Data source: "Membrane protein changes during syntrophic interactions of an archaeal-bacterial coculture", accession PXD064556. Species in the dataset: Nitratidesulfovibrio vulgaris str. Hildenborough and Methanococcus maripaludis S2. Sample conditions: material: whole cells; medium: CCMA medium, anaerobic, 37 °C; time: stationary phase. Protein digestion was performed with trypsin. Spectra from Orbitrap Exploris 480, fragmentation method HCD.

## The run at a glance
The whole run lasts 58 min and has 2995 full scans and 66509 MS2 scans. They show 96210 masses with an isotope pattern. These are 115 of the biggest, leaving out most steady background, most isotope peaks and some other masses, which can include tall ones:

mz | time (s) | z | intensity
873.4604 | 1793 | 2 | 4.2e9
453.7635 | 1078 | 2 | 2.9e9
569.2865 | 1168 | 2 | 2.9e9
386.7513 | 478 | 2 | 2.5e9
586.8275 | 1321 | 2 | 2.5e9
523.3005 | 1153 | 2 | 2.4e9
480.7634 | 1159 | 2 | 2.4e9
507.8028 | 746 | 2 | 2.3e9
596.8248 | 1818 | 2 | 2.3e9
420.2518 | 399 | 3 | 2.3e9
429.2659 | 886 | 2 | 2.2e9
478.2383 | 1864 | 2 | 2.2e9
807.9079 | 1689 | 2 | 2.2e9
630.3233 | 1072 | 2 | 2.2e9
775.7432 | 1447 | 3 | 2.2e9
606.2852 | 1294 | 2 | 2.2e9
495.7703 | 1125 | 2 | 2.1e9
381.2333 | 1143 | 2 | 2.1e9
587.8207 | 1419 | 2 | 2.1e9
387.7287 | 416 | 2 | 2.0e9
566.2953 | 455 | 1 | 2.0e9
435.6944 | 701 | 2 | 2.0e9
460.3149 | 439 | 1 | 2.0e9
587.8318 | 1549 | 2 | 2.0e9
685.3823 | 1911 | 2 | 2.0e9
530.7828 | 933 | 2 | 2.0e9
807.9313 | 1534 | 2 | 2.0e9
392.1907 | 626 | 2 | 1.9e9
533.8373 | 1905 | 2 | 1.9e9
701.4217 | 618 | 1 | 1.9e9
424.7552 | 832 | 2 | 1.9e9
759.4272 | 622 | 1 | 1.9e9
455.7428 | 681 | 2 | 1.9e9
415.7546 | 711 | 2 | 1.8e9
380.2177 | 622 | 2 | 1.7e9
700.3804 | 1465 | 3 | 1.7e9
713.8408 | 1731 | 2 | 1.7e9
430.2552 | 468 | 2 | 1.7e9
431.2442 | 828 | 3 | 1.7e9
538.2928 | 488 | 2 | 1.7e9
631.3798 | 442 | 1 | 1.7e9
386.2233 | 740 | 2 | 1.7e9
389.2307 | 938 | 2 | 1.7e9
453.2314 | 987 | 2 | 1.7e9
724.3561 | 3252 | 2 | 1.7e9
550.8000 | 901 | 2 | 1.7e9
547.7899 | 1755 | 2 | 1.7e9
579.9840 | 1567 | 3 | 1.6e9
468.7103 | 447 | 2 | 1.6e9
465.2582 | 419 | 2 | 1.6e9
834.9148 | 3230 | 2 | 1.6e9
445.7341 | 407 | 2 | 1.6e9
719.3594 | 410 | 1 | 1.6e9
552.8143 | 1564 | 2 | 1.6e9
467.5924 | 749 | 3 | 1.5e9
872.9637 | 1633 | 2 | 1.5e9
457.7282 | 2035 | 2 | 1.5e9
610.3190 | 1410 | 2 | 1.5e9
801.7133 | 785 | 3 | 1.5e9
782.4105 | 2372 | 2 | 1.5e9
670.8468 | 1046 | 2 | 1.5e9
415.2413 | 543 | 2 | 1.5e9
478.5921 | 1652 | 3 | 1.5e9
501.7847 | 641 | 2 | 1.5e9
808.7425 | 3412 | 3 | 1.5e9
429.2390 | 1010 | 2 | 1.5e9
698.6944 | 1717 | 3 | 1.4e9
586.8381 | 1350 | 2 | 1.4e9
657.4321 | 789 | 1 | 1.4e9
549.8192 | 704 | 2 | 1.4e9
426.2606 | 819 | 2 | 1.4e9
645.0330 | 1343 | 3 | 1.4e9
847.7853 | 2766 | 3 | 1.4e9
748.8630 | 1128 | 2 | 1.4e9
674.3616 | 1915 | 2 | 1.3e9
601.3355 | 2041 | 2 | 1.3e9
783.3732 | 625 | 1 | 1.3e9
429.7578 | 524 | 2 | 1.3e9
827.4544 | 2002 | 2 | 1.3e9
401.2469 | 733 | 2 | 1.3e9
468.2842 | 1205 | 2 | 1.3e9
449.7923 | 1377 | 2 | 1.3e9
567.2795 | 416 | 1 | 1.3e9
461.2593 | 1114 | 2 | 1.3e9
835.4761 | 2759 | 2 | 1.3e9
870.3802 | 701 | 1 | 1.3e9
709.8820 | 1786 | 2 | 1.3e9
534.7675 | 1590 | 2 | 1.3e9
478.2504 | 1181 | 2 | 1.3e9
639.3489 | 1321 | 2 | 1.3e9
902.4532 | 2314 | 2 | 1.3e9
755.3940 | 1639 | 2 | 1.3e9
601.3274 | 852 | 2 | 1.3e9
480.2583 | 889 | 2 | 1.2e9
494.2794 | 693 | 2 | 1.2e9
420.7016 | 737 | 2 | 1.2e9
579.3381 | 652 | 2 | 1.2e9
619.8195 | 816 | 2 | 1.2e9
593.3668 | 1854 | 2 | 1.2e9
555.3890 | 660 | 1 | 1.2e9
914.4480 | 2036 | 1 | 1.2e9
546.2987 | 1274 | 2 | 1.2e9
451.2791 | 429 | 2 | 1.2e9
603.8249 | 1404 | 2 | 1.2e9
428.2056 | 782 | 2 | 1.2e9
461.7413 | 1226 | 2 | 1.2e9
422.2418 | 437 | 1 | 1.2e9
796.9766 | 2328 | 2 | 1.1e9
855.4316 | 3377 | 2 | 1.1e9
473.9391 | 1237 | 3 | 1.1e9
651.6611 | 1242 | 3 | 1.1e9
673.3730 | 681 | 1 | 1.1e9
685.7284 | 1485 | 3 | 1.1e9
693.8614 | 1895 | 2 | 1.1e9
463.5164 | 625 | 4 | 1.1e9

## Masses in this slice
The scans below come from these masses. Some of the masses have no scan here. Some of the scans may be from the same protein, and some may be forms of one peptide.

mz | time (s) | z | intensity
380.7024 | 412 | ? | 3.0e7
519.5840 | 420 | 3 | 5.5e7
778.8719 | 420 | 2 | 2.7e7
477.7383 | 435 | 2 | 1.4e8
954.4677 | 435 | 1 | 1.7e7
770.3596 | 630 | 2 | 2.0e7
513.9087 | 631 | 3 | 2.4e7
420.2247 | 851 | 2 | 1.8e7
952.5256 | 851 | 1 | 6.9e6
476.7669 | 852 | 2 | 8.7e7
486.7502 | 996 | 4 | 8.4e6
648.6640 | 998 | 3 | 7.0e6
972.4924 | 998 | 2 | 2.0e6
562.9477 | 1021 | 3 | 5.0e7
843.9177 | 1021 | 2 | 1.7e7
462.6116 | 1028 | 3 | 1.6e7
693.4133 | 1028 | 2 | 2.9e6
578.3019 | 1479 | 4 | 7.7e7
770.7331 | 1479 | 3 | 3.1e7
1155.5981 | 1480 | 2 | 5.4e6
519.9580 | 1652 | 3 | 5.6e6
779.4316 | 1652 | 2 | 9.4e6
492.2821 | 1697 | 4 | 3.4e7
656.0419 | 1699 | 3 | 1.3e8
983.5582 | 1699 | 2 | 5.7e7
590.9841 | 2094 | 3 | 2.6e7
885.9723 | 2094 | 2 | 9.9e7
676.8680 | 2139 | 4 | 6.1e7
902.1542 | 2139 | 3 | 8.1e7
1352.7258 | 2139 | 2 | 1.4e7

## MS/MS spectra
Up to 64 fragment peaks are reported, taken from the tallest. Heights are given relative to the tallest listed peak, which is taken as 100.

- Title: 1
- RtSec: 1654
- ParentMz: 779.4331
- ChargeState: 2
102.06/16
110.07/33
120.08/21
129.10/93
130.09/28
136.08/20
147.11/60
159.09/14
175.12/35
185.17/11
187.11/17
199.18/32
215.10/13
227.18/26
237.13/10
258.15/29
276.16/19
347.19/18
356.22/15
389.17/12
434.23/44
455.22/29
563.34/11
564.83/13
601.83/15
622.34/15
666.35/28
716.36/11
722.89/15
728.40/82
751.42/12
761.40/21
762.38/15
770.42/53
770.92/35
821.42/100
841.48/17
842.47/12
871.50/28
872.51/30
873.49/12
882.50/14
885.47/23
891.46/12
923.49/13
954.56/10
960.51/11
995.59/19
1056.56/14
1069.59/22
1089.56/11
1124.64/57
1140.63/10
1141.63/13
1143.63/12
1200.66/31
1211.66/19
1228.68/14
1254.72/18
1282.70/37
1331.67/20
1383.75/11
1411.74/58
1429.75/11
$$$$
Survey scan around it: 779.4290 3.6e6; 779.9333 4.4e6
Annotated peaks: 147.11 (y1) | 276.16 (y2) | 347.19 (y3) | 434.23 (y4) | 960.51 (y8) | 1089.56 (y9) | 601.83 (y10 2+) | 1331.67 (y11) | 666.35 (y11 2+) | 722.89 (y12 2+) | 227.18 (b2) | 356.22 (b3) | 882.50 (b7) | 995.59 (b8) | 1124.64 (b9) | 1211.66 (b10) | 1282.70 (b11) | 1411.74 (b12) | 129.10 (y1-H2O) | 130.09 (y1-NH3) | 258.15 (y2-H2O) | 199.18 (a2) | 1383.75 (a12) | 770.42 (prec-H2O 2+) | 770.92 (prec-NH3 2+) | 102.06 (imm E)
Top hit: LLELERQLESAEK 99%
From: Chaperone protein ClpB (clpB, Q72AW6, Nitratidesulfovibrio vulgaris)

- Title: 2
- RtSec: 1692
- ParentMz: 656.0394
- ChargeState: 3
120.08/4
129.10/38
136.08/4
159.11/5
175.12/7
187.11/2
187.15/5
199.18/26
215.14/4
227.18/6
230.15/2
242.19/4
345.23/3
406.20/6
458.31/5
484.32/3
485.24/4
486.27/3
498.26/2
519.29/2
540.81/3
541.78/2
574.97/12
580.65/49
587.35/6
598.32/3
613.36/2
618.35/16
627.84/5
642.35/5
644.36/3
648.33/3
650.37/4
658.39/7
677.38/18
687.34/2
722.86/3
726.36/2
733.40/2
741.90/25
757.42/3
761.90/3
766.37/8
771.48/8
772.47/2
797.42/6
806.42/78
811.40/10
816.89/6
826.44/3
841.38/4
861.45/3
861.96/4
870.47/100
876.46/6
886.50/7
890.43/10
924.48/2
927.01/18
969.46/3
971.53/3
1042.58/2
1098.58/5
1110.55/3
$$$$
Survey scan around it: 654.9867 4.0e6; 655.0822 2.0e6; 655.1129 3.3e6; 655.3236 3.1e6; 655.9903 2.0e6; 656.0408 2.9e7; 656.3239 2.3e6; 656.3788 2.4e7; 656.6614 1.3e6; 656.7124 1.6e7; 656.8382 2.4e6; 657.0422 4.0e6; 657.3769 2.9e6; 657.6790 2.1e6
Annotated peaks: 175.12 (y1) | 345.23 (y3) | 458.31 (y4) | 587.35 (y5) | 658.39 (y6) | 771.48 (y7) | 886.50 (y8) | 1098.58 (y10) | 627.84 (y11 2+) | 677.38 (y12 2+) | 741.90 (y13 2+) | 806.42 (y14 2+) | 870.47 (y15 2+) | 580.65 (y15 3+) | 927.01 (y16 2+) | 618.35 (y16 3+) | 227.18 (b2) | 484.32 (b4) | 613.36 (b5) | 540.81 (b9 2+) | 598.32 (b10 2+) | 733.40 (y13-NH3 2+) | 797.42 (y14-H2O 2+) | 861.96 (y15-NH3 2+) | 199.18 (a2) | 650.37 (prec-NH3 3+) | 242.19 (int(LK))
Top hit: LLKEEVRPDDIAEIVAR 99%
From: Chaperone protein ClpB (clpB, Q72AW6, Nitratidesulfovibrio vulgaris)

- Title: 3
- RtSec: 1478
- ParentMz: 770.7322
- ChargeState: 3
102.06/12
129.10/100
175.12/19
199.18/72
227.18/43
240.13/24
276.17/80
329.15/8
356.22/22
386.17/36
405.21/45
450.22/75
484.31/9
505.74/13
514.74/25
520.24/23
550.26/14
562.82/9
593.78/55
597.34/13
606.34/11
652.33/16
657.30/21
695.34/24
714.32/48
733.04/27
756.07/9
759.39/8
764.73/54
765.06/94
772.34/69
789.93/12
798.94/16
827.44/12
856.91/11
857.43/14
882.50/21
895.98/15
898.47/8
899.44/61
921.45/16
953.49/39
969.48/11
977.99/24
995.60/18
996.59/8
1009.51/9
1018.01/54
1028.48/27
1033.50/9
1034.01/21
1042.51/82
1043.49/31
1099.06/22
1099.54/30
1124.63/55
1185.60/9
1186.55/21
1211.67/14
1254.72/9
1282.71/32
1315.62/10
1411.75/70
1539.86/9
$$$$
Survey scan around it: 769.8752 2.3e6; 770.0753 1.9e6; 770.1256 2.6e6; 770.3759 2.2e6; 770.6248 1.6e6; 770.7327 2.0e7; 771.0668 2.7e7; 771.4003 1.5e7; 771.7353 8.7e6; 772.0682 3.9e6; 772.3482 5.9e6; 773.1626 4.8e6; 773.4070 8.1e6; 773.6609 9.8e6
Relative to scan 1, this peptide measures about 752.32 Da heavier. Recurring here: that scan's b2, b3, b7, b8, b9, b10, b11 and b12. Moved by the same mass, divided by the ion's charge: scan 1's y1 to 899.44 (y8 here), y2 to 1028.48 (y9 here), y4 to 1186.55 (y11 here), y10 2+ to 977.99 (y17 2+ here), y11 2+ to 1042.51 (y18 2+ here).
Annotated peaks: 175.12 (y1) | 276.17 (y2) | 405.21 (y3) | 520.24 (y4) | 657.30 (y5) | 329.15 (y5 2+) | 714.32 (y6) | 386.17 (y7 2+) | 899.44 (y8) | 450.22 (y8 2+) | 1028.48 (y9) | 514.74 (y9 2+) | 550.26 (y10 2+) | 1186.55 (y11) | 593.78 (y11 2+) | 856.91 (y15 2+) | 921.45 (y16 2+) | 977.99 (y17 2+) | 652.33 (y17 3+) | 1042.51 (y18 2+) | 695.34 (y18 3+) | 1099.06 (y19 2+) | 733.04 (y19 3+) | 227.18 (b2) | 356.22 (b3) | 882.50 (b7) | 995.60 (b8) | 1124.63 (b9) | 562.82 (b9 2+) | 1211.67 (b10) | 606.34 (b10 2+) | 1282.71 (b11) | 1411.75 (b12) | 1539.86 (b13) | 798.94 (b14 2+) | 827.44 (b15 2+) | 895.98 (b16 2+) | 953.49 (b17 2+) | 1018.01 (b18 2+) | 505.74 (y9-H2O 2+) | 969.48 (y17-NH3 2+) | 1033.50 (y18-H2O 2+) | 1034.01 (y18-NH3 2+) | 597.34 (b10-H2O 2+) | 789.93 (b14-H2O 2+) | 1009.51 (b18-NH3 2+) | 199.18 (a2) | 764.73 (prec-H2O 3+) | 765.06 (prec-NH3 3+) | 102.06 (imm E)
Top hit: LLELERQLESAEKGGHDETR 99%
From: Chaperone protein ClpB (clpB, Q72AW6, Nitratidesulfovibrio vulgaris)

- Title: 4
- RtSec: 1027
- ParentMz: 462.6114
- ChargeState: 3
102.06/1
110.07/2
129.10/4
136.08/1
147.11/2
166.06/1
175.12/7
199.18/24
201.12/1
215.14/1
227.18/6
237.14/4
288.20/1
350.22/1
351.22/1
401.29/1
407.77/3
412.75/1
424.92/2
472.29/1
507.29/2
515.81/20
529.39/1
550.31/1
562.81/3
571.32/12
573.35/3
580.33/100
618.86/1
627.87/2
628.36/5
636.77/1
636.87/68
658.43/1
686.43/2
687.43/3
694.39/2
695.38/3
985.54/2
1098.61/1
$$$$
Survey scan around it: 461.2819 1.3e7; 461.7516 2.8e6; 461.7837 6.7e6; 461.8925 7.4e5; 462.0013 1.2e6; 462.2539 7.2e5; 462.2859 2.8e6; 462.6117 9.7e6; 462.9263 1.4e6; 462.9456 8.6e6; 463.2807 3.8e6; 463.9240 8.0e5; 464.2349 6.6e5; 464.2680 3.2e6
Annotated peaks: 175.12 (y1) | 288.20 (y2) | 401.29 (y3) | 529.39 (y4) | 658.43 (y5) | 407.77 (y6 2+) | 472.29 (y7 2+) | 515.81 (y8 2+) | 580.33 (y9 2+) | 636.87 (y10 2+) | 424.92 (y10 3+) | 227.18 (b2) | 985.54 (b8) | 1098.61 (b9) | 507.29 (y8-NH3 2+) | 571.32 (y9-H2O 2+) | 627.87 (y10-H2O 2+) | 628.36 (y10-NH3 2+) | 199.18 (a2) | 102.06 (imm E)
Top hit: LLESEREKLLR 99%
From: Chaperone protein ClpB (clpB, Q72AW6, Nitratidesulfovibrio vulgaris)

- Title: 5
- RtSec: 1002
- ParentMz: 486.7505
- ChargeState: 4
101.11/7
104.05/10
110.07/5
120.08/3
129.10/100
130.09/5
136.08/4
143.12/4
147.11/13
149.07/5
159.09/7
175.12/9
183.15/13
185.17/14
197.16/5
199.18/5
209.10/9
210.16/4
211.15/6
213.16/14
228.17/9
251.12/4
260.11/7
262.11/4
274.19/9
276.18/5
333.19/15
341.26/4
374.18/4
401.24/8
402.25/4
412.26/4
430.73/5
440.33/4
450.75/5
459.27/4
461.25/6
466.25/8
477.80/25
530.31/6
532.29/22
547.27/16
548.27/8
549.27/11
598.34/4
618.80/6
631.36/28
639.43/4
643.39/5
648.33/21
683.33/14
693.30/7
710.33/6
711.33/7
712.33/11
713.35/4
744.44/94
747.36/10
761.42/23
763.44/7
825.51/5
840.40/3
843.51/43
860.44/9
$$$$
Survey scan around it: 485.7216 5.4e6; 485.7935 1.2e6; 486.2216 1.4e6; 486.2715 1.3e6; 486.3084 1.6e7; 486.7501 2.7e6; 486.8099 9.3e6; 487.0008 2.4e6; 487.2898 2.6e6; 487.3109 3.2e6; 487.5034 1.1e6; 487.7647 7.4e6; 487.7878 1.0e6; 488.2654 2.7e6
Annotated peaks: 175.12 (y1) | 402.25 (y3) | 618.80 (y10 2+) | 683.33 (y11 2+) | 466.25 (b4) | 110.07 (imm H) | 136.08 (imm Y)
Top hit: TRHAIEEAERAYDLNR 90%
From: Chaperone protein ClpB (clpB, Q72AW6, Nitratidesulfovibrio vulgaris)
Probable co-eluting peptide: KVLVAQWK (2+, m/z 486.31): 147.11 (y1) | 228.17 (b2) | 333.19 (y2) | 461.25 (y3) | 532.29 (y4) | 631.36 (y5) | 744.44 (y6) | 825.51 (b7) | 843.51 (y7)

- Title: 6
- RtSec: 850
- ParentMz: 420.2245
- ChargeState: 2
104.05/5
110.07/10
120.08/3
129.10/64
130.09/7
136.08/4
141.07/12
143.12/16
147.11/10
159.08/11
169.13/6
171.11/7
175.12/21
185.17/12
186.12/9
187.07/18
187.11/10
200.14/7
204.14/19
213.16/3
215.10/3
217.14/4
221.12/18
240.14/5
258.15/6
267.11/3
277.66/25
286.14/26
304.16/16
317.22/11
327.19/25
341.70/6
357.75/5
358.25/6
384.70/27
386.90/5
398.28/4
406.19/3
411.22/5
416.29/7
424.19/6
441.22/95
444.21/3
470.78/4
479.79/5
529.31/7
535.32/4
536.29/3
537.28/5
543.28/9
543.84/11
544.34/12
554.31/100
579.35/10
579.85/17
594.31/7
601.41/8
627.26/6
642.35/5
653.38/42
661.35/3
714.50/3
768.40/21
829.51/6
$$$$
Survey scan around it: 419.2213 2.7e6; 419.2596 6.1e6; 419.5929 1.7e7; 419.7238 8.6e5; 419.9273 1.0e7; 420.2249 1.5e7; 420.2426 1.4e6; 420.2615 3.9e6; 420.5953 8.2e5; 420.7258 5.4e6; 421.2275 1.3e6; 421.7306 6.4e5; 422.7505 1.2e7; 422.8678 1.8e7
Annotated peaks: 175.12 (y1) | 304.16 (y2) | 441.22 (y3) | 554.31 (y4) | 277.66 (y4 2+) | 653.38 (y5) | 327.19 (y5 2+) | 768.40 (y6) | 384.70 (y6 2+) | 187.07 (b2) | 286.14 (b3) | 536.29 (b5) | 424.19 (y3-NH3) | 537.28 (y4-NH3) | 159.08 (a2) | 258.15 (a3) | 411.22 (prec-H2O 2+) | 185.17 (int(VL-CO)) | 187.11 (int(DV-CO)) | 213.16 (int(VL)) | 215.10 (int(DV)) | 267.11 (int(HE)) | 110.07 (imm H)
Top hit: ADVLHER 99%
From: Chaperone protein ClpB (clpB, Q72AW6, Nitratidesulfovibrio vulgaris)

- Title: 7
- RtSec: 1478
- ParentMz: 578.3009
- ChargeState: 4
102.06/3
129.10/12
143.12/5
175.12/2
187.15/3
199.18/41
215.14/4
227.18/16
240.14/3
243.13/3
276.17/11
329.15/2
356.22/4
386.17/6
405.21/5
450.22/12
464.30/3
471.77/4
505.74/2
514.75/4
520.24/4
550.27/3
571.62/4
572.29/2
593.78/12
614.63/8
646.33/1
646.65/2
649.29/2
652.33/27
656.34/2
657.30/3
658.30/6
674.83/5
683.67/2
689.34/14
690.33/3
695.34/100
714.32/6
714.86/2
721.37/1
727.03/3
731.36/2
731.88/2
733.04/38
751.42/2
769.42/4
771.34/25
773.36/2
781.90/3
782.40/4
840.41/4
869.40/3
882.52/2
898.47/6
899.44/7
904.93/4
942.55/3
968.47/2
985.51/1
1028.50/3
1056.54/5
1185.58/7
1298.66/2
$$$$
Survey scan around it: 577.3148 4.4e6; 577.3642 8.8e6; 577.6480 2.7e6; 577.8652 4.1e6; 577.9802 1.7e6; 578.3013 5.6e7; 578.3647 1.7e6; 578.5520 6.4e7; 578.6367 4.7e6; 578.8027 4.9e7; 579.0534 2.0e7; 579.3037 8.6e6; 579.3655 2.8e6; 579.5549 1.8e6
Same neutral mass as scan 3, in a different charge state and at about the same time. The peaks in common include that scan's y8, y8 2+, y9 2+, y10 2+, y11 2+, y17 3+, y18 3+ and y19 3+.
Annotated peaks: 175.12 (y1) | 276.17 (y2) | 405.21 (y3) | 520.24 (y4) | 657.30 (y5) | 329.15 (y5 2+) | 714.32 (y6) | 771.34 (y7) | 386.17 (y7 2+) | 899.44 (y8) | 450.22 (y8 2+) | 514.75 (y9 2+) | 550.27 (y10 2+) | 593.78 (y11 2+) | 658.30 (y12 2+) | 571.62 (y15 3+) | 614.63 (y16 3+) | 652.33 (y17 3+) | 695.34 (y18 3+) | 733.04 (y19 3+) | 227.18 (b2) | 356.22 (b3) | 882.52 (b7) | 505.74 (y9-H2O 2+) | 649.29 (y12-H2O 2+) | 199.18 (a2) | 215.14 (int(LE-CO)) | 243.13 (int(LE)) | 102.06 (imm E)
Top hit: LLELERQLESAEKGGHDETR 99%
From: Chaperone protein ClpB (clpB, Q72AW6, Nitratidesulfovibrio vulgaris)

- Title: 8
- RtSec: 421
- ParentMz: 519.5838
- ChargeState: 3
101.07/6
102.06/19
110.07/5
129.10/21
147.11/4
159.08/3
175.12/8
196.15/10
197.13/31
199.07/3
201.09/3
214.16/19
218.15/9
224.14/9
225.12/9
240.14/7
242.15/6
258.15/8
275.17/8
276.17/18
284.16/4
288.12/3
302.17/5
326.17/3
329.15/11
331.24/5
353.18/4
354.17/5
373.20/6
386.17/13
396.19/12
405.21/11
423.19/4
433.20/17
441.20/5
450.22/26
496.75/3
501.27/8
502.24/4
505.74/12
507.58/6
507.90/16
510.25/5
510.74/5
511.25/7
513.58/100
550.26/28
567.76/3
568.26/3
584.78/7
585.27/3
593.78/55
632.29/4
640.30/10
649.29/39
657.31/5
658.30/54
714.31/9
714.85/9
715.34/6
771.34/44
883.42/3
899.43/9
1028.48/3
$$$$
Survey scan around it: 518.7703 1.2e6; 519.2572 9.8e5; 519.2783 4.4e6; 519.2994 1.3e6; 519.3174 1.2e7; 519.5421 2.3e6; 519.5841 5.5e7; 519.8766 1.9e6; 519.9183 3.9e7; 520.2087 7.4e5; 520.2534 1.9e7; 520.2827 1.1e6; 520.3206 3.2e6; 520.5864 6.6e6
Compared with scan 7, the neutral mass is about 753.44 Da lighter. Shared peaks include that scan's y5 2+, y6, y7, y7 2+, y8, y8 2+, y10 2+ and y11 2+.
Annotated peaks: 175.12 (y1) | 276.17 (y2) | 405.21 (y3) | 657.31 (y5) | 329.15 (y5 2+) | 714.31 (y6) | 771.34 (y7) | 386.17 (y7 2+) | 899.43 (y8) | 450.22 (y8 2+) | 1028.48 (y9) | 550.26 (y10 2+) | 593.78 (y11 2+) | 396.19 (y11 3+) | 714.85 (y13 2+) | 242.15 (b2) | 658.30 (b6) | 505.74 (y9-H2O 2+) | 584.78 (y11-H2O 2+) | 585.27 (y11-NH3 2+) | 649.29 (y12-H2O 2+) | 224.14 (b2-H2O) | 225.12 (b2-NH3) | 353.18 (b3-H2O) | 354.17 (b3-NH3) | 441.20 (b4-NH3) | 511.25 (b5-H2O) | 640.30 (b6-H2O) | 883.42 (b9-NH3) | 510.25 (b10-H2O 2+) | 510.74 (b10-NH3 2+) | 567.76 (b11-H2O 2+) | 568.26 (b11-NH3 2+) | 632.29 (b12-H2O 2+) | 101.07 (a1) | 214.16 (a2) | 513.58 (prec-H2O 3+) | 159.08 (int(SA)) | 201.09 (int(AE)) | 240.14 (int(EK-H2O)) | 258.15 (int(EK)) | 288.12 (int(ESA)) | 102.06 (imm E) | 110.07 (imm H)
Top hit: QLESAEKGGHDETR 99%
From: Chaperone protein ClpB (clpB, Q72AW6, Nitratidesulfovibrio vulgaris)

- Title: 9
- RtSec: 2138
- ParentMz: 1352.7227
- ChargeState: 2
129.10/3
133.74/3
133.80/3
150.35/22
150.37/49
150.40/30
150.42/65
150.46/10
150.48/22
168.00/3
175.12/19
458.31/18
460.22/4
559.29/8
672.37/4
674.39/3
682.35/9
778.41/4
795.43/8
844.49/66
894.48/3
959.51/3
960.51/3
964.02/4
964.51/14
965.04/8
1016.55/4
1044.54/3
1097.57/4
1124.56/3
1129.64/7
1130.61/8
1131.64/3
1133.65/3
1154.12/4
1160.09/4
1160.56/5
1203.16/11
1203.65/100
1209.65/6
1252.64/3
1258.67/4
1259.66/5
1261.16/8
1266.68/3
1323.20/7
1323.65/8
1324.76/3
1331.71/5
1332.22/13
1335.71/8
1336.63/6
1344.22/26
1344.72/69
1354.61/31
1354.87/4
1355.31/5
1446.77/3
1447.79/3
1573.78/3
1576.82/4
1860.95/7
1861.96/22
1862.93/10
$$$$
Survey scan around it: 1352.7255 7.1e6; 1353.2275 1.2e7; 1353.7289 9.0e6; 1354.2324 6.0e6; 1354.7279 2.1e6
Annotated peaks: 175.12 (y1) | 458.31 (y4) | 674.39 (y6) | 844.49 (y8) | 959.51 (y9) | 1129.64 (y11) | 1258.67 (y12) | 964.02 (y18 2+) | 1203.16 (y22 2+) | 778.41 (b7) | 1446.77 (b13) | 1860.95 (b17) | 1016.55 (b9-NH3) | 1344.22 (prec-NH3 2+) | 1259.66 (y12 iso1) | 1344.72 (prec-NH3 2+ iso1)
Top hit: LADVLHERVVGQEEAVDAVSEAVLR 90%
From: Chaperone protein ClpB (clpB, Q72AW6, Nitratidesulfovibrio vulgaris)

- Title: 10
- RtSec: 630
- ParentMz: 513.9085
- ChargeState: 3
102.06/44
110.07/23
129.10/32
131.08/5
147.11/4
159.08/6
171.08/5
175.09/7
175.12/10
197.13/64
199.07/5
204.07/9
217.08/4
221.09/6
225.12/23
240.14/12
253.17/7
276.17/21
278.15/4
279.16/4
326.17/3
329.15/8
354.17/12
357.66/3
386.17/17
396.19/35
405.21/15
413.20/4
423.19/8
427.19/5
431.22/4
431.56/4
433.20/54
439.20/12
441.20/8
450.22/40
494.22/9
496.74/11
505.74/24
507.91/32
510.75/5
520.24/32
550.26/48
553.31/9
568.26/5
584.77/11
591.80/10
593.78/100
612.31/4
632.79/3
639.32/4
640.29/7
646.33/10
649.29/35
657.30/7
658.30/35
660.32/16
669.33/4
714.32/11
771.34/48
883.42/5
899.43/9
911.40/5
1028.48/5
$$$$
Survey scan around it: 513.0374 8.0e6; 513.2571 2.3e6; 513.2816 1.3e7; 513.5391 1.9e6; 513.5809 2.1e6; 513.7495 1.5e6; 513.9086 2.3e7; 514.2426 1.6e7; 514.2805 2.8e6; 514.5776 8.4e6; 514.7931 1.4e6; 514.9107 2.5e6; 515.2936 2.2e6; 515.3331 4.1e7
Relative to scan 8, the neutral mass is about 17.03 Da lighter. The peaks in common include that scan's y7, y7 2+, y8, y8 2+, y9, y10 2+, y11 2+ and y11 3+. Moved by the same mass: scan 8's b2 to 225.12.
Annotated peaks: 175.12 (y1) | 276.17 (y2) | 405.21 (y3) | 520.24 (y4) | 657.30 (y5) | 329.15 (y5 2+) | 714.32 (y6) | 357.66 (y6 2+) | 771.34 (y7) | 386.17 (y7 2+) | 899.43 (y8) | 450.22 (y8 2+) | 1028.48 (y9) | 550.26 (y10 2+) | 593.78 (y11 2+) | 396.19 (y11 3+) | 658.30 (y12 2+) | 439.20 (y12 3+) | 225.12 (b2) | 354.17 (b3) | 441.20 (b4) | 883.42 (b9) | 510.75 (b10 2+) | 568.26 (b11 2+) | 505.74 (y9-H2O 2+) | 584.77 (y11-H2O 2+) | 649.29 (y12-H2O 2+) | 423.19 (b4-H2O) | 494.22 (b5-H2O) | 197.13 (a2) | 326.17 (a3) | 413.20 (a4) | 507.91 (prec-H2O 3+) | 131.08 (int(SA-CO)) | 159.08 (int(SA)) | 199.07 (int(ES-H2O)) | 217.08 (int(ES)) | 102.06 (imm E) | 110.07 (imm H)
Top hit: [Gln->pyro-Glu]-QLESAEKGGHDETR 99%
From: Chaperone protein ClpB (clpB, Q72AW6, Nitratidesulfovibrio vulgaris)

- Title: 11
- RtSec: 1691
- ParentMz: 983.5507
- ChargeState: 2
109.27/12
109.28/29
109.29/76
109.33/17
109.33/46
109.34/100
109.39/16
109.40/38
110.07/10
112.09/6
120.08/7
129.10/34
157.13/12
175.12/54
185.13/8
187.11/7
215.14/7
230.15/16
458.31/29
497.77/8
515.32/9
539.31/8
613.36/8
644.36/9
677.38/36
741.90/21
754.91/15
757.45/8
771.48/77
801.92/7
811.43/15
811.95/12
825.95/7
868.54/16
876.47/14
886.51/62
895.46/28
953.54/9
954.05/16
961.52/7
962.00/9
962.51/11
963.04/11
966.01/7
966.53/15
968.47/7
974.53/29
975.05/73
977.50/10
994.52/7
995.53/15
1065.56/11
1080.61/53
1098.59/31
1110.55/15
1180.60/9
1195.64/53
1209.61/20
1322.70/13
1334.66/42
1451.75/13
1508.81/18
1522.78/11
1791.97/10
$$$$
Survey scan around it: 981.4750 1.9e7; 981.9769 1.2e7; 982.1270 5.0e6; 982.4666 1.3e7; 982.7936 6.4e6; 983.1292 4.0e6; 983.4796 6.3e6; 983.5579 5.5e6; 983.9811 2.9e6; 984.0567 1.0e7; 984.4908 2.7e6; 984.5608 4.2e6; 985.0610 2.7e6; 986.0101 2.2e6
The same neutral mass as scan 2, in a different charge state and at about the same time. Shared peaks include scan 2's b5, y1, y4, y7, y8, y10, y12 2+ and y13 2+.
Annotated peaks: 175.12 (y1) | 458.31 (y4) | 771.48 (y7) | 886.51 (y8) | 1098.59 (y10) | 677.38 (y12 2+) | 741.90 (y13 2+) | 613.36 (b5) | 868.54 (b7) | 1080.61 (b9) | 1195.64 (b10) | 1508.81 (b13) | 754.91 (b13 2+) | 975.05 (prec-NH3 2+) | 157.13 (int(IA-CO)) | 185.13 (int(IA)) | 112.09 (imm R-NH3)
Top hit: LLKEEVRPDDIAEIVAR 90%
From: Chaperone protein ClpB (clpB, Q72AW6, Nitratidesulfovibrio vulgaris)

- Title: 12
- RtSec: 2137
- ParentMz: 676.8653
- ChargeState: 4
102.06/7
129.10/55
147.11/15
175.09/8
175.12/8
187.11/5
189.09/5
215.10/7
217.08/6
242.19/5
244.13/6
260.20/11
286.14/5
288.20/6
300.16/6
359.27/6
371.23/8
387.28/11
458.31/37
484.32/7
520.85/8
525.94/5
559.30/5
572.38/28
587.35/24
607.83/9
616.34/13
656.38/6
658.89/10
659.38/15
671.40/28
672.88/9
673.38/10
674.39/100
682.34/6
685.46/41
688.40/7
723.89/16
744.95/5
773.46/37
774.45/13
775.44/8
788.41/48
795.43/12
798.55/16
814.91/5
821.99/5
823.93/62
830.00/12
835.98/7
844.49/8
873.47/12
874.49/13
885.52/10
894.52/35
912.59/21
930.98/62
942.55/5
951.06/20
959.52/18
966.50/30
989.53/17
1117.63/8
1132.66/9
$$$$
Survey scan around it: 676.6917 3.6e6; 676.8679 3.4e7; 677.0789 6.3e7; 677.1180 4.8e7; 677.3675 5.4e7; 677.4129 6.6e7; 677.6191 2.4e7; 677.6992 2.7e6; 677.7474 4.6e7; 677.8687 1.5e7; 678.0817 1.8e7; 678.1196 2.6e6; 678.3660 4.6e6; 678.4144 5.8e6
Same neutral mass as scan 9, at another charge and at about the same time. Recurring here: that scan's y1, y4, y6, y8 and y9.
Annotated peaks: 175.12 (y1) | 288.20 (y2) | 387.28 (y3) | 458.31 (y4) | 587.35 (y5) | 674.39 (y6) | 773.46 (y7) | 844.49 (y8) | 959.52 (y9) | 300.16 (b3) | 1132.66 (b10) | 659.38 (b12 2+) | 723.89 (b13 2+) | 788.41 (b14 2+) | 525.94 (b14 3+) | 823.93 (b15 2+) | 873.47 (b16 2+) | 930.98 (b17 2+) | 966.50 (b18 2+) | 656.38 (y6-H2O) | 187.11 (int(VS)) | 189.09 (int(SE-CO)) | 215.10 (int(DV)) | 217.08 (int(SE)) | 286.14 (int(ADV)) | 102.06 (imm E)
Top hit: LADVLHERVVGQEEAVDAVSEAVLR 99%
From: Chaperone protein ClpB (clpB, Q72AW6, Nitratidesulfovibrio vulgaris)
Probable co-eluting peptide: KLELGFSVDKNILGGVVLK (3+, m/z 677.08): 147.11 (y1) | 242.19 (b2) | 260.20 (y2) | 359.27 (y3) | 371.23 (b3) | 484.32 (b4) | 572.38 (y6) | 685.46 (y7) | 688.40 (b6) | 775.44 (b7) | 798.55 (y8) | 912.59 (y9) | 989.53 (b9) | 1117.63 (b10)

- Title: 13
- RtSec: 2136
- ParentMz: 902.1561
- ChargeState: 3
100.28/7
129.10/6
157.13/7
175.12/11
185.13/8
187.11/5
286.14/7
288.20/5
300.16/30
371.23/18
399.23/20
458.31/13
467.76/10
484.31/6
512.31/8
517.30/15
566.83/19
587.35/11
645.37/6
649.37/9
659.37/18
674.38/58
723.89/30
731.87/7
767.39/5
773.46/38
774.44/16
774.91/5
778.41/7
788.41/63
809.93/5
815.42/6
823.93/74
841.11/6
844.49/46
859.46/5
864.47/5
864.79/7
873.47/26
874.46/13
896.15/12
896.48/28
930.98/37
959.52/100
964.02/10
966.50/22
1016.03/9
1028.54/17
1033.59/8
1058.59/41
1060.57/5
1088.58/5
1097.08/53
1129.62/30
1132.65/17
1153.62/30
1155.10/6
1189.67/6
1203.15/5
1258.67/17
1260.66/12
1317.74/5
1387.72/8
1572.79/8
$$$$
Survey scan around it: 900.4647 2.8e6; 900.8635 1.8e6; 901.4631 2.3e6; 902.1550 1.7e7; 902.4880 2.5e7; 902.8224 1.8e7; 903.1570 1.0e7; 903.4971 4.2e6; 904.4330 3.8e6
Same neutral mass as scan 12, in a different charge state and at about the same time. Shared peaks include scan 12's y1, y2, y4, y5, y6, y7, y8 and y9.
Annotated peaks: 175.12 (y1) | 288.20 (y2) | 458.31 (y4) | 587.35 (y5) | 674.38 (y6) | 773.46 (y7) | 844.49 (y8) | 959.52 (y9) | 1058.59 (y10) | 1129.62 (y11) | 1258.67 (y12) | 1387.72 (y13) | 1572.79 (y15) | 964.02 (y18 2+) | 1028.54 (y19 2+) | 1097.08 (y20 2+) | 1153.62 (y21 2+) | 1203.15 (y22 2+) | 1260.66 (y23 2+) | 185.13 (b2) | 300.16 (b3) | 399.23 (b4) | 512.31 (b5) | 649.37 (b6) | 778.41 (b7) | 467.76 (b8 2+) | 1033.59 (b9) | 517.30 (b9 2+) | 1132.65 (b10) | 566.83 (b10 2+) | 1189.67 (b11) | 1317.74 (b12) | 659.37 (b12 2+) | 723.89 (b13 2+) | 788.41 (b14 2+) | 823.93 (b15 2+) | 873.47 (b16 2+) | 930.98 (b17 2+) | 966.50 (b18 2+) | 1016.03 (b19 2+) | 815.42 (b15-NH3 2+) | 864.47 (b16-H2O 2+) | 157.13 (a2) | 371.23 (a4) | 484.31 (a5) | 896.15 (prec-H2O 3+) | 896.48 (prec-NH3 3+) | 187.11 (int(VS)) | 286.14 (int(ADV))
Top hit: LADVLHERVVGQEEAVDAVSEAVLR 99%
From: Chaperone protein ClpB (clpB, Q72AW6, Nitratidesulfovibrio vulgaris)

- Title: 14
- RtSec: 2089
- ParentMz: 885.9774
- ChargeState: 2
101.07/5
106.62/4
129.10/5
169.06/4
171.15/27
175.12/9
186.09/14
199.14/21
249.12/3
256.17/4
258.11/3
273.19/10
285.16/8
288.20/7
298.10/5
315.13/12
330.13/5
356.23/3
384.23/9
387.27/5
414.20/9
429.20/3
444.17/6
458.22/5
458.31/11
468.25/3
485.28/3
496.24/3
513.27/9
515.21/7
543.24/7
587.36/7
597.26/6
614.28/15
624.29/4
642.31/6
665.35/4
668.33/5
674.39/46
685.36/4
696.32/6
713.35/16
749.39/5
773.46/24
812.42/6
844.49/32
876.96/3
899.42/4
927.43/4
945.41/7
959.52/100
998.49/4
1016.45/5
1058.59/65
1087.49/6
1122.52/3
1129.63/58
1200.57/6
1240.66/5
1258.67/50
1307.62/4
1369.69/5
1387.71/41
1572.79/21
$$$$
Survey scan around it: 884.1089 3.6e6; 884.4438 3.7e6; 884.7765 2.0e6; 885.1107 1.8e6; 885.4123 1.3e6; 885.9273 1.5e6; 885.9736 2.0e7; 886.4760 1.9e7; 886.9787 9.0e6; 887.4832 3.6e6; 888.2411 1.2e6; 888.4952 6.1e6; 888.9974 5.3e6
Relative to scan 9, this peptide measures about 933.49 Da lighter. Recurring here: scan 9's y1, y4, y6, y8, y9, y11 and y12. Shifted by that mass: that scan's b13 to 513.27 (b5 here).
Annotated peaks: 175.12 (y1) | 288.20 (y2) | 387.27 (y3) | 458.31 (y4) | 587.36 (y5) | 674.39 (y6) | 773.46 (y7) | 844.49 (y8) | 959.52 (y9) | 1058.59 (y10) | 1129.63 (y11) | 1258.67 (y12) | 1387.71 (y13) | 1572.79 (y15) | 199.14 (b2) | 256.17 (b3) | 384.23 (b4) | 513.27 (b5) | 642.31 (b6) | 713.35 (b7) | 812.42 (b8) | 998.49 (b10) | 1240.66 (y12-H2O) | 1369.69 (y13-H2O) | 685.36 (y13-H2O 2+) | 749.39 (y14-H2O 2+) | 496.24 (b5-NH3) | 696.32 (b7-NH3) | 171.15 (a2) | 485.28 (a5) | 876.96 (prec-H2O 2+) | 186.09 (int(GQ)) | 258.11 (int(QE)) | 285.16 (int(VGQ)) | 315.13 (int(GQE)) | 330.13 (int(EEA)) | 414.20 (int(VGQE)) | 429.20 (int(EEAV)) | 444.17 (int(GQEE)) | 101.07 (imm Q)
Top hit: VVGQEEAVDAVSEAVLR 90%
From: Chaperone protein ClpB (clpB, Q72AW6, Nitratidesulfovibrio vulgaris)

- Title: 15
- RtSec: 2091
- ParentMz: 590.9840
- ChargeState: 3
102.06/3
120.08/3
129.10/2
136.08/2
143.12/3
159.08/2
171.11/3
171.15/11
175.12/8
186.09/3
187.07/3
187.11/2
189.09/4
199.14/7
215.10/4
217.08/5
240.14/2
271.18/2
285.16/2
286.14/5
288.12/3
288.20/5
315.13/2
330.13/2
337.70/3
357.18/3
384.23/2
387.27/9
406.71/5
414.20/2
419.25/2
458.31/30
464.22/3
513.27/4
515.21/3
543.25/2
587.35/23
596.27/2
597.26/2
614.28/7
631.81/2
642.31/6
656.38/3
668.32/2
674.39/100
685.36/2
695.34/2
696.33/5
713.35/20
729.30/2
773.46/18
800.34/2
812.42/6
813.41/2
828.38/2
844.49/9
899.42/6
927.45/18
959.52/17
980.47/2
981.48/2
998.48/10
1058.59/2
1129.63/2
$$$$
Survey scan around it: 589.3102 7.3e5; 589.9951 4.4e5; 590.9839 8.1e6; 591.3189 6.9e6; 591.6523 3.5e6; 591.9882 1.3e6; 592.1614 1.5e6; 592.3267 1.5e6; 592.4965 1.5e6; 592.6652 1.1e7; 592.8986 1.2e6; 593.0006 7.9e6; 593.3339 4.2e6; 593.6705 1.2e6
The same neutral mass as scan 14, in a different charge state and at about the same time. The peaks in common include scan 14's y4, y5, y6, y7, y8, y9, y10 and y11.
Annotated peaks: 175.12 (y1) | 288.20 (y2) | 387.27 (y3) | 458.31 (y4) | 587.35 (y5) | 674.39 (y6) | 337.70 (y6 2+) | 773.46 (y7) | 844.49 (y8) | 959.52 (y9) | 1058.59 (y10) | 1129.63 (y11) | 199.14 (b2) | 384.23 (b4) | 513.27 (b5) | 642.31 (b6) | 713.35 (b7) | 812.42 (b8) | 927.45 (b9) | 998.48 (b10) | 271.18 (y2-NH3) | 656.38 (y6-H2O) | 685.36 (y13-H2O 2+) | 695.34 (b7-H2O) | 696.33 (b7-NH3) | 980.47 (b10-H2O) | 171.15 (a2) | 143.12 (int(AV-CO)) | 159.08 (int(DA-CO)) | 171.11 (int(AV)) | 186.09 (int(GQ)) | 187.07 (int(DA)) | 187.11 (int(VS)) | 189.09 (int(SE-CO)) | 215.10 (int(VD)) | 217.08 (int(SE)) | 285.16 (int(VGQ)) | 286.14 (int(AVD)) | 288.12 (int(SEA)) | 315.13 (int(GQE)) | 330.13 (int(EEA)) | 357.18 (int(AVDA)) | 414.20 (int(VGQE)) | 102.06 (imm E)
Top hit: VVGQEEAVDAVSEAVLR 99%
From: Chaperone protein ClpB (clpB, Q72AW6, Nitratidesulfovibrio vulgaris)

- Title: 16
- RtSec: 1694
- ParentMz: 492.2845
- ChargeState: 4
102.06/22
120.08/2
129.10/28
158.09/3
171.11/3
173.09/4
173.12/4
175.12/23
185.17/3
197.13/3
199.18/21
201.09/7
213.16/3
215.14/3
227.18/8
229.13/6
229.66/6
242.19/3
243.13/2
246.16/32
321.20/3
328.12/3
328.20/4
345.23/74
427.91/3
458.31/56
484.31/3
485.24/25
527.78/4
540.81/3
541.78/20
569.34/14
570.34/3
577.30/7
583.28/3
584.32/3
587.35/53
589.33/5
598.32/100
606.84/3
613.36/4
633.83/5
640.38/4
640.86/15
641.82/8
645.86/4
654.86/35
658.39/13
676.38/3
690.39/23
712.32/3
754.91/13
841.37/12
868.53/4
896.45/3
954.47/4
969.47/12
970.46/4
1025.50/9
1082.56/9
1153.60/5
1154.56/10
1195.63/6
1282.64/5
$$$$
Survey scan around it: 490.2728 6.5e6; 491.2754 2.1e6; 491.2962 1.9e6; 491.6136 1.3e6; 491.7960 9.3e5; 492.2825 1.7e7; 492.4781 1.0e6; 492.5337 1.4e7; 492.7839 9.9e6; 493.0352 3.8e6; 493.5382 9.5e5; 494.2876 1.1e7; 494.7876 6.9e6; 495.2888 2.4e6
Same neutral mass as scan 2, at another charge and at about the same time. The peaks in common include that scan's b5, b9 2+, b10 2+, y1, y3, y4, y5 and y6.
Annotated peaks: 175.12 (y1) | 246.16 (y2) | 345.23 (y3) | 173.12 (y3 2+) | 458.31 (y4) | 229.66 (y4 2+) | 587.35 (y5) | 658.39 (y6) | 227.18 (b2) | 484.31 (b4) | 613.36 (b5) | 868.53 (b7) | 540.81 (b9 2+) | 1195.63 (b10) | 598.32 (b10 2+) | 654.86 (b11 2+) | 690.39 (b12 2+) | 754.91 (b13 2+) | 158.09 (y1-NH3) | 229.13 (y2-NH3) | 328.20 (y3-NH3) | 569.34 (y5-H2O) | 640.38 (y6-H2O) | 645.86 (b11-H2O 2+) | 199.18 (a2) | 171.11 (int(VA)) | 173.09 (int(AE-CO)) | 185.17 (int(IV-CO)) | 201.09 (int(AE)) | 213.16 (int(IV)) | 215.14 (int(EI-CO)) | 242.19 (int(LK)) | 243.13 (int(EI)) | 328.12 (int(PDD)) | 102.06 (imm E)
Top hit: LLKEEVRPDDIAEIVAR 99%
From: Chaperone protein ClpB (clpB, Q72AW6, Nitratidesulfovibrio vulgaris)

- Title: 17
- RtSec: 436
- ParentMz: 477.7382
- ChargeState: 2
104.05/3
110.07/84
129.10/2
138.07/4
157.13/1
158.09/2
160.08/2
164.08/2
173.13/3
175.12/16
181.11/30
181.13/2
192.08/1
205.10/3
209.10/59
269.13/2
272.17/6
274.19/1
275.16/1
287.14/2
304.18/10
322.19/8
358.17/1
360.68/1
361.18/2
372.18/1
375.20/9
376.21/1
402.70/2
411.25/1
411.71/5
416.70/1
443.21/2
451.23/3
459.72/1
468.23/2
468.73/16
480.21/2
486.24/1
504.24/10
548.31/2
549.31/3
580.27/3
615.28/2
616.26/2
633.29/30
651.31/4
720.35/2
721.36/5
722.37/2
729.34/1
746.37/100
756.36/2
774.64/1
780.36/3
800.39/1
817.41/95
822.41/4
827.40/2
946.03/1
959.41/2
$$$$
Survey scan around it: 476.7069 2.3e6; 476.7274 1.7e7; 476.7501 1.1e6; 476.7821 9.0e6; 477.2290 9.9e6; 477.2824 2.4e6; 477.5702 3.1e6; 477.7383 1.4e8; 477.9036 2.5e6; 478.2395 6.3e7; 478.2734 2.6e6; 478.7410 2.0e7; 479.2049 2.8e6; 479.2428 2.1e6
Annotated peaks: 175.12 (y1) | 375.20 (y3) | 504.24 (y4) | 633.29 (y5) | 746.37 (y6) | 817.41 (y7) | 209.10 (b2) | 322.19 (b3) | 451.23 (b4) | 580.27 (b5) | 651.31 (b6) | 780.36 (b7) | 158.09 (y1-NH3) | 287.14 (y2-NH3) | 358.17 (y3-NH3) | 615.28 (y5-H2O) | 616.26 (y5-NH3) | 729.34 (y6-NH3) | 800.39 (y7-NH3) | 304.18 (b3-H2O) | 181.11 (a2) | 468.73 (prec-H2O 2+) | 372.18 (int(IEE)) | 443.21 (int(AIEE)) | 110.07 (imm H)
Top hit: HAIEEAER 99%
From: Chaperone protein ClpB (clpB, Q72AW6, Nitratidesulfovibrio vulgaris)

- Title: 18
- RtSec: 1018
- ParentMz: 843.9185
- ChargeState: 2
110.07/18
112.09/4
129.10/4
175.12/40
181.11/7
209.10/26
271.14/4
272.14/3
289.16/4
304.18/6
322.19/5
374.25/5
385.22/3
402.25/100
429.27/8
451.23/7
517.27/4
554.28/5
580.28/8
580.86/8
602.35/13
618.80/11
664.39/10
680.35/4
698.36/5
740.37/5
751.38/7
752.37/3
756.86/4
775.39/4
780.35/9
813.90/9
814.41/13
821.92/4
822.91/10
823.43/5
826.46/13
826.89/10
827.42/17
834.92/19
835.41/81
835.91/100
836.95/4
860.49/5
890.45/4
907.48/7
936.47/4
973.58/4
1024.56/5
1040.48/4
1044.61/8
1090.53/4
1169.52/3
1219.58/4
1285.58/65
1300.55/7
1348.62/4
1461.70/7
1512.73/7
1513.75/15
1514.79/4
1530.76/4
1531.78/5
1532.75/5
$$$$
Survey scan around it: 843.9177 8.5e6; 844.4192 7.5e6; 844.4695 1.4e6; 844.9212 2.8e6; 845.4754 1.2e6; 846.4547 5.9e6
Compared with scan 5, the neutral mass is about 257.15 Da lighter. The peaks in common include that scan's y1, y3 and y10 2+. Shifted by that mass: that scan's b4 to 209.10 (b2 here).
Annotated peaks: 175.12 (y1) | 289.16 (y2) | 402.25 (y3) | 517.27 (y4) | 751.38 (y6) | 907.48 (y7) | 554.28 (y9 2+) | 618.80 (y10 2+) | 775.39 (y13 2+) | 209.10 (b2) | 322.19 (b3) | 451.23 (b4) | 580.28 (b5) | 780.35 (b7) | 936.47 (b8) | 1285.58 (b11) | 756.86 (b13 2+) | 272.14 (y2-NH3) | 385.22 (y3-NH3) | 890.45 (y7-NH3) | 1090.53 (y9-NH3) | 1219.58 (y10-NH3) | 1348.62 (y11-NH3) | 1461.70 (y12-NH3) | 1532.75 (y13-NH3) | 304.18 (b3-H2O) | 181.11 (a2) | 834.92 (prec-H2O 2+) | 835.41 (prec-NH3 2+) | 110.07 (imm H) | 112.09 (imm R-NH3) | 835.91 (prec-NH3 2+ iso1)
Top hit: HAIEEAERAYDLNR 99%
From: Chaperone protein ClpB (clpB, Q72AW6, Nitratidesulfovibrio vulgaris)

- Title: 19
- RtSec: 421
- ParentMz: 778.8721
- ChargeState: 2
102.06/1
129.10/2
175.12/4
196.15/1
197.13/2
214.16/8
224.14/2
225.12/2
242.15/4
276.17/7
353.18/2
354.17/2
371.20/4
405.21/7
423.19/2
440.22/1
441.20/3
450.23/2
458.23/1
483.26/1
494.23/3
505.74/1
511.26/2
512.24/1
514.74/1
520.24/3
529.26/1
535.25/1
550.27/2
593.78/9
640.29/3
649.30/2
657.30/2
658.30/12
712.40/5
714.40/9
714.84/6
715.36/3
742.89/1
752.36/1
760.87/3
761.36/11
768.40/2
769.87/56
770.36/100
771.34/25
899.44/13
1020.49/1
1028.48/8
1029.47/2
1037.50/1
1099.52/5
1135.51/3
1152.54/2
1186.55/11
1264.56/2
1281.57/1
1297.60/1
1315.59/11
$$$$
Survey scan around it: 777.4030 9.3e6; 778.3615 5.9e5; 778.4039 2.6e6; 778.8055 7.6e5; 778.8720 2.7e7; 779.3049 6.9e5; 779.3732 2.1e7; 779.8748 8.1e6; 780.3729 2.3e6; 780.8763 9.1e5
Same neutral mass as scan 8, in a different charge state and at about the same time. Recurring here: that scan's y5, y7, y8, y8 2+, y9, y10 2+, y11 2+ and y13 2+.
Annotated peaks: 175.12 (y1) | 276.17 (y2) | 405.21 (y3) | 520.24 (y4) | 657.30 (y5) | 771.34 (y7) | 899.44 (y8) | 450.23 (y8 2+) | 1028.48 (y9) | 514.74 (y9 2+) | 1099.52 (y10) | 550.27 (y10 2+) | 1186.55 (y11) | 593.78 (y11 2+) | 1315.59 (y12) | 714.84 (y13 2+) | 242.15 (b2) | 371.20 (b3) | 458.23 (b4) | 529.26 (b5) | 658.30 (b6) | 1037.50 (b10) | 1152.54 (b11) | 1281.57 (b12) | 505.74 (y9-H2O 2+) | 1297.60 (y12-H2O) | 649.30 (y12-H2O 2+) | 224.14 (b2-H2O) | 225.12 (b2-NH3) | 353.18 (b3-H2O) | 354.17 (b3-NH3) | 440.22 (b4-H2O) | 441.20 (b4-NH3) | 511.26 (b5-H2O) | 512.24 (b5-NH3) | 640.29 (b6-H2O) | 768.40 (b7-H2O) | 1020.49 (b10-NH3) | 1135.51 (b11-NH3) | 1264.56 (b12-NH3) | 214.16 (a2) | 769.87 (prec-H2O 2+) | 770.36 (prec-NH3 2+) | 102.06 (imm E)
Top hit: QLESAEKGGHDETR 99%
From: Chaperone protein ClpB (clpB, Q72AW6, Nitratidesulfovibrio vulgaris)

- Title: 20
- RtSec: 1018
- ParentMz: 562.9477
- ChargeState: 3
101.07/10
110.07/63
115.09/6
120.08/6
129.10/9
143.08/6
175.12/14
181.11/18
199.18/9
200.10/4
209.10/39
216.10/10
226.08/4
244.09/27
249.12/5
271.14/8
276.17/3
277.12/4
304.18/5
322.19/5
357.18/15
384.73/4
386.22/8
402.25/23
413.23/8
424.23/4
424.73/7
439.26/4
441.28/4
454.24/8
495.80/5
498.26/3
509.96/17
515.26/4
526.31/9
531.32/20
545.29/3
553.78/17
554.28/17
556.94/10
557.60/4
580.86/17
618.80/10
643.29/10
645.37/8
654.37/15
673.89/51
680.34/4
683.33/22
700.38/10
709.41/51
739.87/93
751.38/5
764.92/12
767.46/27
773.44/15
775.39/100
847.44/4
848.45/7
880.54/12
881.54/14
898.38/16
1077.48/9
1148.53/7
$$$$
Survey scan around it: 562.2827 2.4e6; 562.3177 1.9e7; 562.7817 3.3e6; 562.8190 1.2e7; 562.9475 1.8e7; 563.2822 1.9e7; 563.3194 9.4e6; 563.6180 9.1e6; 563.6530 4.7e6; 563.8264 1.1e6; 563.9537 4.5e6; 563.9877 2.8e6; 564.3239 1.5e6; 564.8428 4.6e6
The same neutral mass as scan 18, at another charge and at about the same time. Recurring here: scan 18's b2, b3, y1, y3, y6, y9 2+, y10 2+ and y13 2+.
Annotated peaks: 175.12 (y1) | 402.25 (y3) | 680.34 (y5) | 751.38 (y6) | 454.24 (y7 2+) | 554.28 (y9 2+) | 618.80 (y10 2+) | 683.33 (y11 2+) | 739.87 (y12 2+) | 775.39 (y13 2+) | 209.10 (b2) | 322.19 (b3) | 304.18 (b3-H2O) | 181.11 (a2) | 556.94 (prec-H2O 3+) | 110.07 (imm H)
Top hit: HAIEEAERAYDLNR 99%
From: Chaperone protein ClpB (clpB, Q72AW6, Nitratidesulfovibrio vulgaris)
Probable co-eluting peptide: NEILQIHTR (2+, m/z 562.32): 244.09 (b2) | 276.17 (y2) | 357.18 (b3) | 413.23 (y3) | 526.31 (y4) | 654.37 (y5) | 767.46 (y6) | 880.54 (y7)

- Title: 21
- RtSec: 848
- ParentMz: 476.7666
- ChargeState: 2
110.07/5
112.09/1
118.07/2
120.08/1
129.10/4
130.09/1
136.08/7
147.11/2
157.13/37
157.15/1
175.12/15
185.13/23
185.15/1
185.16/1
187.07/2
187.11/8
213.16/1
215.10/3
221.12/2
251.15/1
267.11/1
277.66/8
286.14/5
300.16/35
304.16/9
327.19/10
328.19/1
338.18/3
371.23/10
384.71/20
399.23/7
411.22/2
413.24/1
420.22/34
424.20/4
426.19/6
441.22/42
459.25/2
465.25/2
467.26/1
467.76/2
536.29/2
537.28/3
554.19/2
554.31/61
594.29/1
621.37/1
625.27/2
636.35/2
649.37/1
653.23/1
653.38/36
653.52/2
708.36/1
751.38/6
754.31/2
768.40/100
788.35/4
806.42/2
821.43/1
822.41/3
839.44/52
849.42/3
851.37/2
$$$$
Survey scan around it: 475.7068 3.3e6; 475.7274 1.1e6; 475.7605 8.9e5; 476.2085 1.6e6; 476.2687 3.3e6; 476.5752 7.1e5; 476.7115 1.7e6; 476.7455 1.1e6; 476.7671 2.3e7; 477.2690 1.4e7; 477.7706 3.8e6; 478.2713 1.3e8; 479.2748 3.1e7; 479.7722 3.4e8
Against scan 6, this peptide measures about 113.08 Da heavier. The two peak together, so the shorter may have broken off the longer in the ion source. Recurring here: that scan's y2, y3, y4, y4 2+, y5, y5 2+, y6 and y6 2+. Shifted by that mass: scan 6's b2 to 300.16 (b3 here), b3 to 399.23 (b4 here), b5 to 649.37 (b6 here).
Annotated peaks: 175.12 (y1) | 304.16 (y2) | 441.22 (y3) | 554.31 (y4) | 277.66 (y4 2+) | 653.38 (y5) | 327.19 (y5 2+) | 768.40 (y6) | 384.71 (y6 2+) | 839.44 (y7) | 420.22 (y7 2+) | 185.13 (b2) | 300.16 (b3) | 399.23 (b4) | 649.37 (b6) | 424.20 (y3-NH3) | 537.28 (y4-NH3) | 636.35 (y5-NH3) | 751.38 (y6-NH3) | 821.43 (y7-H2O) | 822.41 (y7-NH3) | 411.22 (y7-H2O 2+) | 157.13 (a2) | 371.23 (a4) | 621.37 (a6) | 467.76 (prec-H2O 2+) | 185.16 (int(VL-CO)) | 187.07 (int(AD)) | 187.11 (int(DV-CO)) | 213.16 (int(VL)) | 215.10 (int(DV)) | 251.15 (int(LH)) | 267.11 (int(HE)) | 286.14 (int(ADV)) | 328.19 (int(DVL)) | 465.25 (int(DVLH)) | 110.07 (imm H) | 112.09 (imm R-NH3)
Top hit: LADVLHER 99%
From: Chaperone protein ClpB (clpB, Q72AW6, Nitratidesulfovibrio vulgaris)

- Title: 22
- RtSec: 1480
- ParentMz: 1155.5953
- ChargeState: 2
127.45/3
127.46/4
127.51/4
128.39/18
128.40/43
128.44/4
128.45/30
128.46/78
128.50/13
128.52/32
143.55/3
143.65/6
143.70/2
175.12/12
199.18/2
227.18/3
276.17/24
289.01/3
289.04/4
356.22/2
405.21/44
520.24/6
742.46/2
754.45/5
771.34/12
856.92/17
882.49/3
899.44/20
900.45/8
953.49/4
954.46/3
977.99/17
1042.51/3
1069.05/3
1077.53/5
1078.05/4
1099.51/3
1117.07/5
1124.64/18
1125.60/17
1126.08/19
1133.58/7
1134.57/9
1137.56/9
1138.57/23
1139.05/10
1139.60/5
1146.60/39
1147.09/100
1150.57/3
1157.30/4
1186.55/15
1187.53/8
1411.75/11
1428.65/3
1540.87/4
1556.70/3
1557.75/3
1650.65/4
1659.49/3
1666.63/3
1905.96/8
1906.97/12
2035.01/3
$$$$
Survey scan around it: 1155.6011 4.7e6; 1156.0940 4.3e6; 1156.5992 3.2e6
The same neutral mass as scan 3, at another charge and at about the same time. Shared peaks include that scan's y2, y3, y4, y8, y11, y15 2+, y17 2+ and y18 2+.
Annotated peaks: 175.12 (y1) | 276.17 (y2) | 405.21 (y3) | 520.24 (y4) | 771.34 (y7) | 899.44 (y8) | 1099.51 (y10) | 1186.55 (y11) | 1428.65 (y13) | 856.92 (y15 2+) | 977.99 (y17 2+) | 1042.51 (y18 2+) | 227.18 (b2) | 356.22 (b3) | 754.45 (b6) | 1124.64 (b9) | 1411.75 (b12) | 1905.96 (b17) | 953.49 (b17 2+) | 2035.01 (b18) | 199.18 (a2) | 1146.60 (prec-H2O 2+) | 1147.09 (prec-NH3 2+) | 1906.97 (b17 iso1)
Top hit: LLELERQLESAEKGGHDETR 99%
From: Chaperone protein ClpB (clpB, Q72AW6, Nitratidesulfovibrio vulgaris)

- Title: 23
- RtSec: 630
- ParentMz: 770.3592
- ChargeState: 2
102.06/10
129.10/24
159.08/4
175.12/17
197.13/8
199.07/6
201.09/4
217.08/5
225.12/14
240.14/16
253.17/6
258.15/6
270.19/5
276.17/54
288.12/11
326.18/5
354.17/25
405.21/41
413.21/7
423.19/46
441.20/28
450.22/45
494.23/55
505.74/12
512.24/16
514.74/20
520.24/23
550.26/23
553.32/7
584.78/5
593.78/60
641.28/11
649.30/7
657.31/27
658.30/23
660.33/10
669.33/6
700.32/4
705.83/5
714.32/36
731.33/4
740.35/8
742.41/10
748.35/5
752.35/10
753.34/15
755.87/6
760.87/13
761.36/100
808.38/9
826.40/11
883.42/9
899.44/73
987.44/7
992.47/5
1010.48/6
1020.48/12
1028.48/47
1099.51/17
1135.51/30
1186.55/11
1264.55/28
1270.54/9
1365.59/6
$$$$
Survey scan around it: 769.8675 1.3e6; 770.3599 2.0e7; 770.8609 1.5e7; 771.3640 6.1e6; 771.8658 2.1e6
Same neutral mass as scan 10, at another charge and at about the same time. Shared peaks include that scan's y4, y6, y8, y8 2+, y9, y10 2+, y11 2+ and y12 2+.
Annotated peaks: 175.12 (y1) | 276.17 (y2) | 405.21 (y3) | 520.24 (y4) | 714.32 (y6) | 899.44 (y8) | 450.22 (y8 2+) | 1028.48 (y9) | 514.74 (y9 2+) | 1099.51 (y10) | 550.26 (y10 2+) | 1186.55 (y11) | 593.78 (y11 2+) | 658.30 (y12 2+) | 225.12 (b2) | 354.17 (b3) | 441.20 (b4) | 512.24 (b5) | 641.28 (b6) | 826.40 (b8) | 883.42 (b9) | 1020.48 (b10) | 1135.51 (b11) | 1264.55 (b12) | 1365.59 (b13) | 1010.48 (y9-H2O) | 505.74 (y9-H2O 2+) | 649.30 (y12-H2O 2+) | 705.83 (y13-H2O 2+) | 423.19 (b4-H2O) | 494.23 (b5-H2O) | 752.35 (b7-NH3) | 808.38 (b8-H2O) | 197.13 (a2) | 326.18 (a3) | 413.21 (a4) | 761.36 (prec-H2O 2+) | 159.08 (int(SA)) | 199.07 (int(ES-H2O)) | 201.09 (int(AE)) | 217.08 (int(ES)) | 240.14 (int(EK-H2O)) | 258.15 (int(EK)) | 288.12 (int(ESA)) | 102.06 (imm E)
Top hit: [Gln->pyro-Glu]-QLESAEKGGHDETR 99%
From: Chaperone protein ClpB (clpB, Q72AW6, Nitratidesulfovibrio vulgaris)

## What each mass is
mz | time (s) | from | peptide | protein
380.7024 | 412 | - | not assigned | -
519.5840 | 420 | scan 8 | QLESAEKGGHDETR | clpB
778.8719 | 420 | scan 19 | QLESAEKGGHDETR | clpB
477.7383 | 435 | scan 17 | HAIEEAER | clpB
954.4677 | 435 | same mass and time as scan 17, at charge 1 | HAIEEAER | clpB
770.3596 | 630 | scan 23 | [Gln->pyro-Glu]-QLESAEKGGHDETR | clpB
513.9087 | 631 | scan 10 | [Gln->pyro-Glu]-QLESAEKGGHDETR | clpB
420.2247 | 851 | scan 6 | ADVLHER | clpB
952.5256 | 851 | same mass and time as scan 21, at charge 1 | LADVLHER | clpB
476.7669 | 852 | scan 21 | LADVLHER | clpB
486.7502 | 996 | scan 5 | TRHAIEEAERAYDLNR | clpB
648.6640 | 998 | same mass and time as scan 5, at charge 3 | TRHAIEEAERAYDLNR | clpB
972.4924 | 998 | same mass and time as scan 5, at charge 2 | TRHAIEEAERAYDLNR | clpB
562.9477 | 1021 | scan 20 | HAIEEAERAYDLNR | clpB
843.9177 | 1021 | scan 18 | HAIEEAERAYDLNR | clpB
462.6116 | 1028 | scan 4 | LLESEREKLLR | clpB
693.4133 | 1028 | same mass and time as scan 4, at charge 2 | LLESEREKLLR | clpB
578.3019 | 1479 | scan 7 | LLELERQLESAEKGGHDETR | clpB
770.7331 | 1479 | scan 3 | LLELERQLESAEKGGHDETR | clpB
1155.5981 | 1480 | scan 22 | LLELERQLESAEKGGHDETR | clpB
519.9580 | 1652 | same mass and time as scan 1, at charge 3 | LLELERQLESAEK | clpB
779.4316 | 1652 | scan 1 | LLELERQLESAEK | clpB
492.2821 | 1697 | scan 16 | LLKEEVRPDDIAEIVAR | clpB
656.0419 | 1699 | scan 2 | LLKEEVRPDDIAEIVAR | clpB
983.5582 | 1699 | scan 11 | LLKEEVRPDDIAEIVAR | clpB
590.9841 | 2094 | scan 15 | VVGQEEAVDAVSEAVLR | clpB
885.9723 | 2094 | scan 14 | VVGQEEAVDAVSEAVLR | clpB
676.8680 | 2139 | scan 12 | LADVLHERVVGQEEAVDAVSEAVLR | clpB
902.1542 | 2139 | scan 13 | LADVLHERVVGQEEAVDAVSEAVLR | clpB
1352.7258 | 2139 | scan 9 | LADVLHERVVGQEEAVDAVSEAVLR | clpB

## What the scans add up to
- Scans 1, 2, 3, 4, 5, 6, 7, 8, 9, 10, 11, 12, 13, 14, 15, 16, 17, 18, 19, 20, 21, 22 and 23: 12 peptides of Chaperone protein ClpB (clpB, Q72AW6, Nitratidesulfovibrio vulgaris). These scans cover residues 487-502, 511-547 and 556-591 of its 865 residues.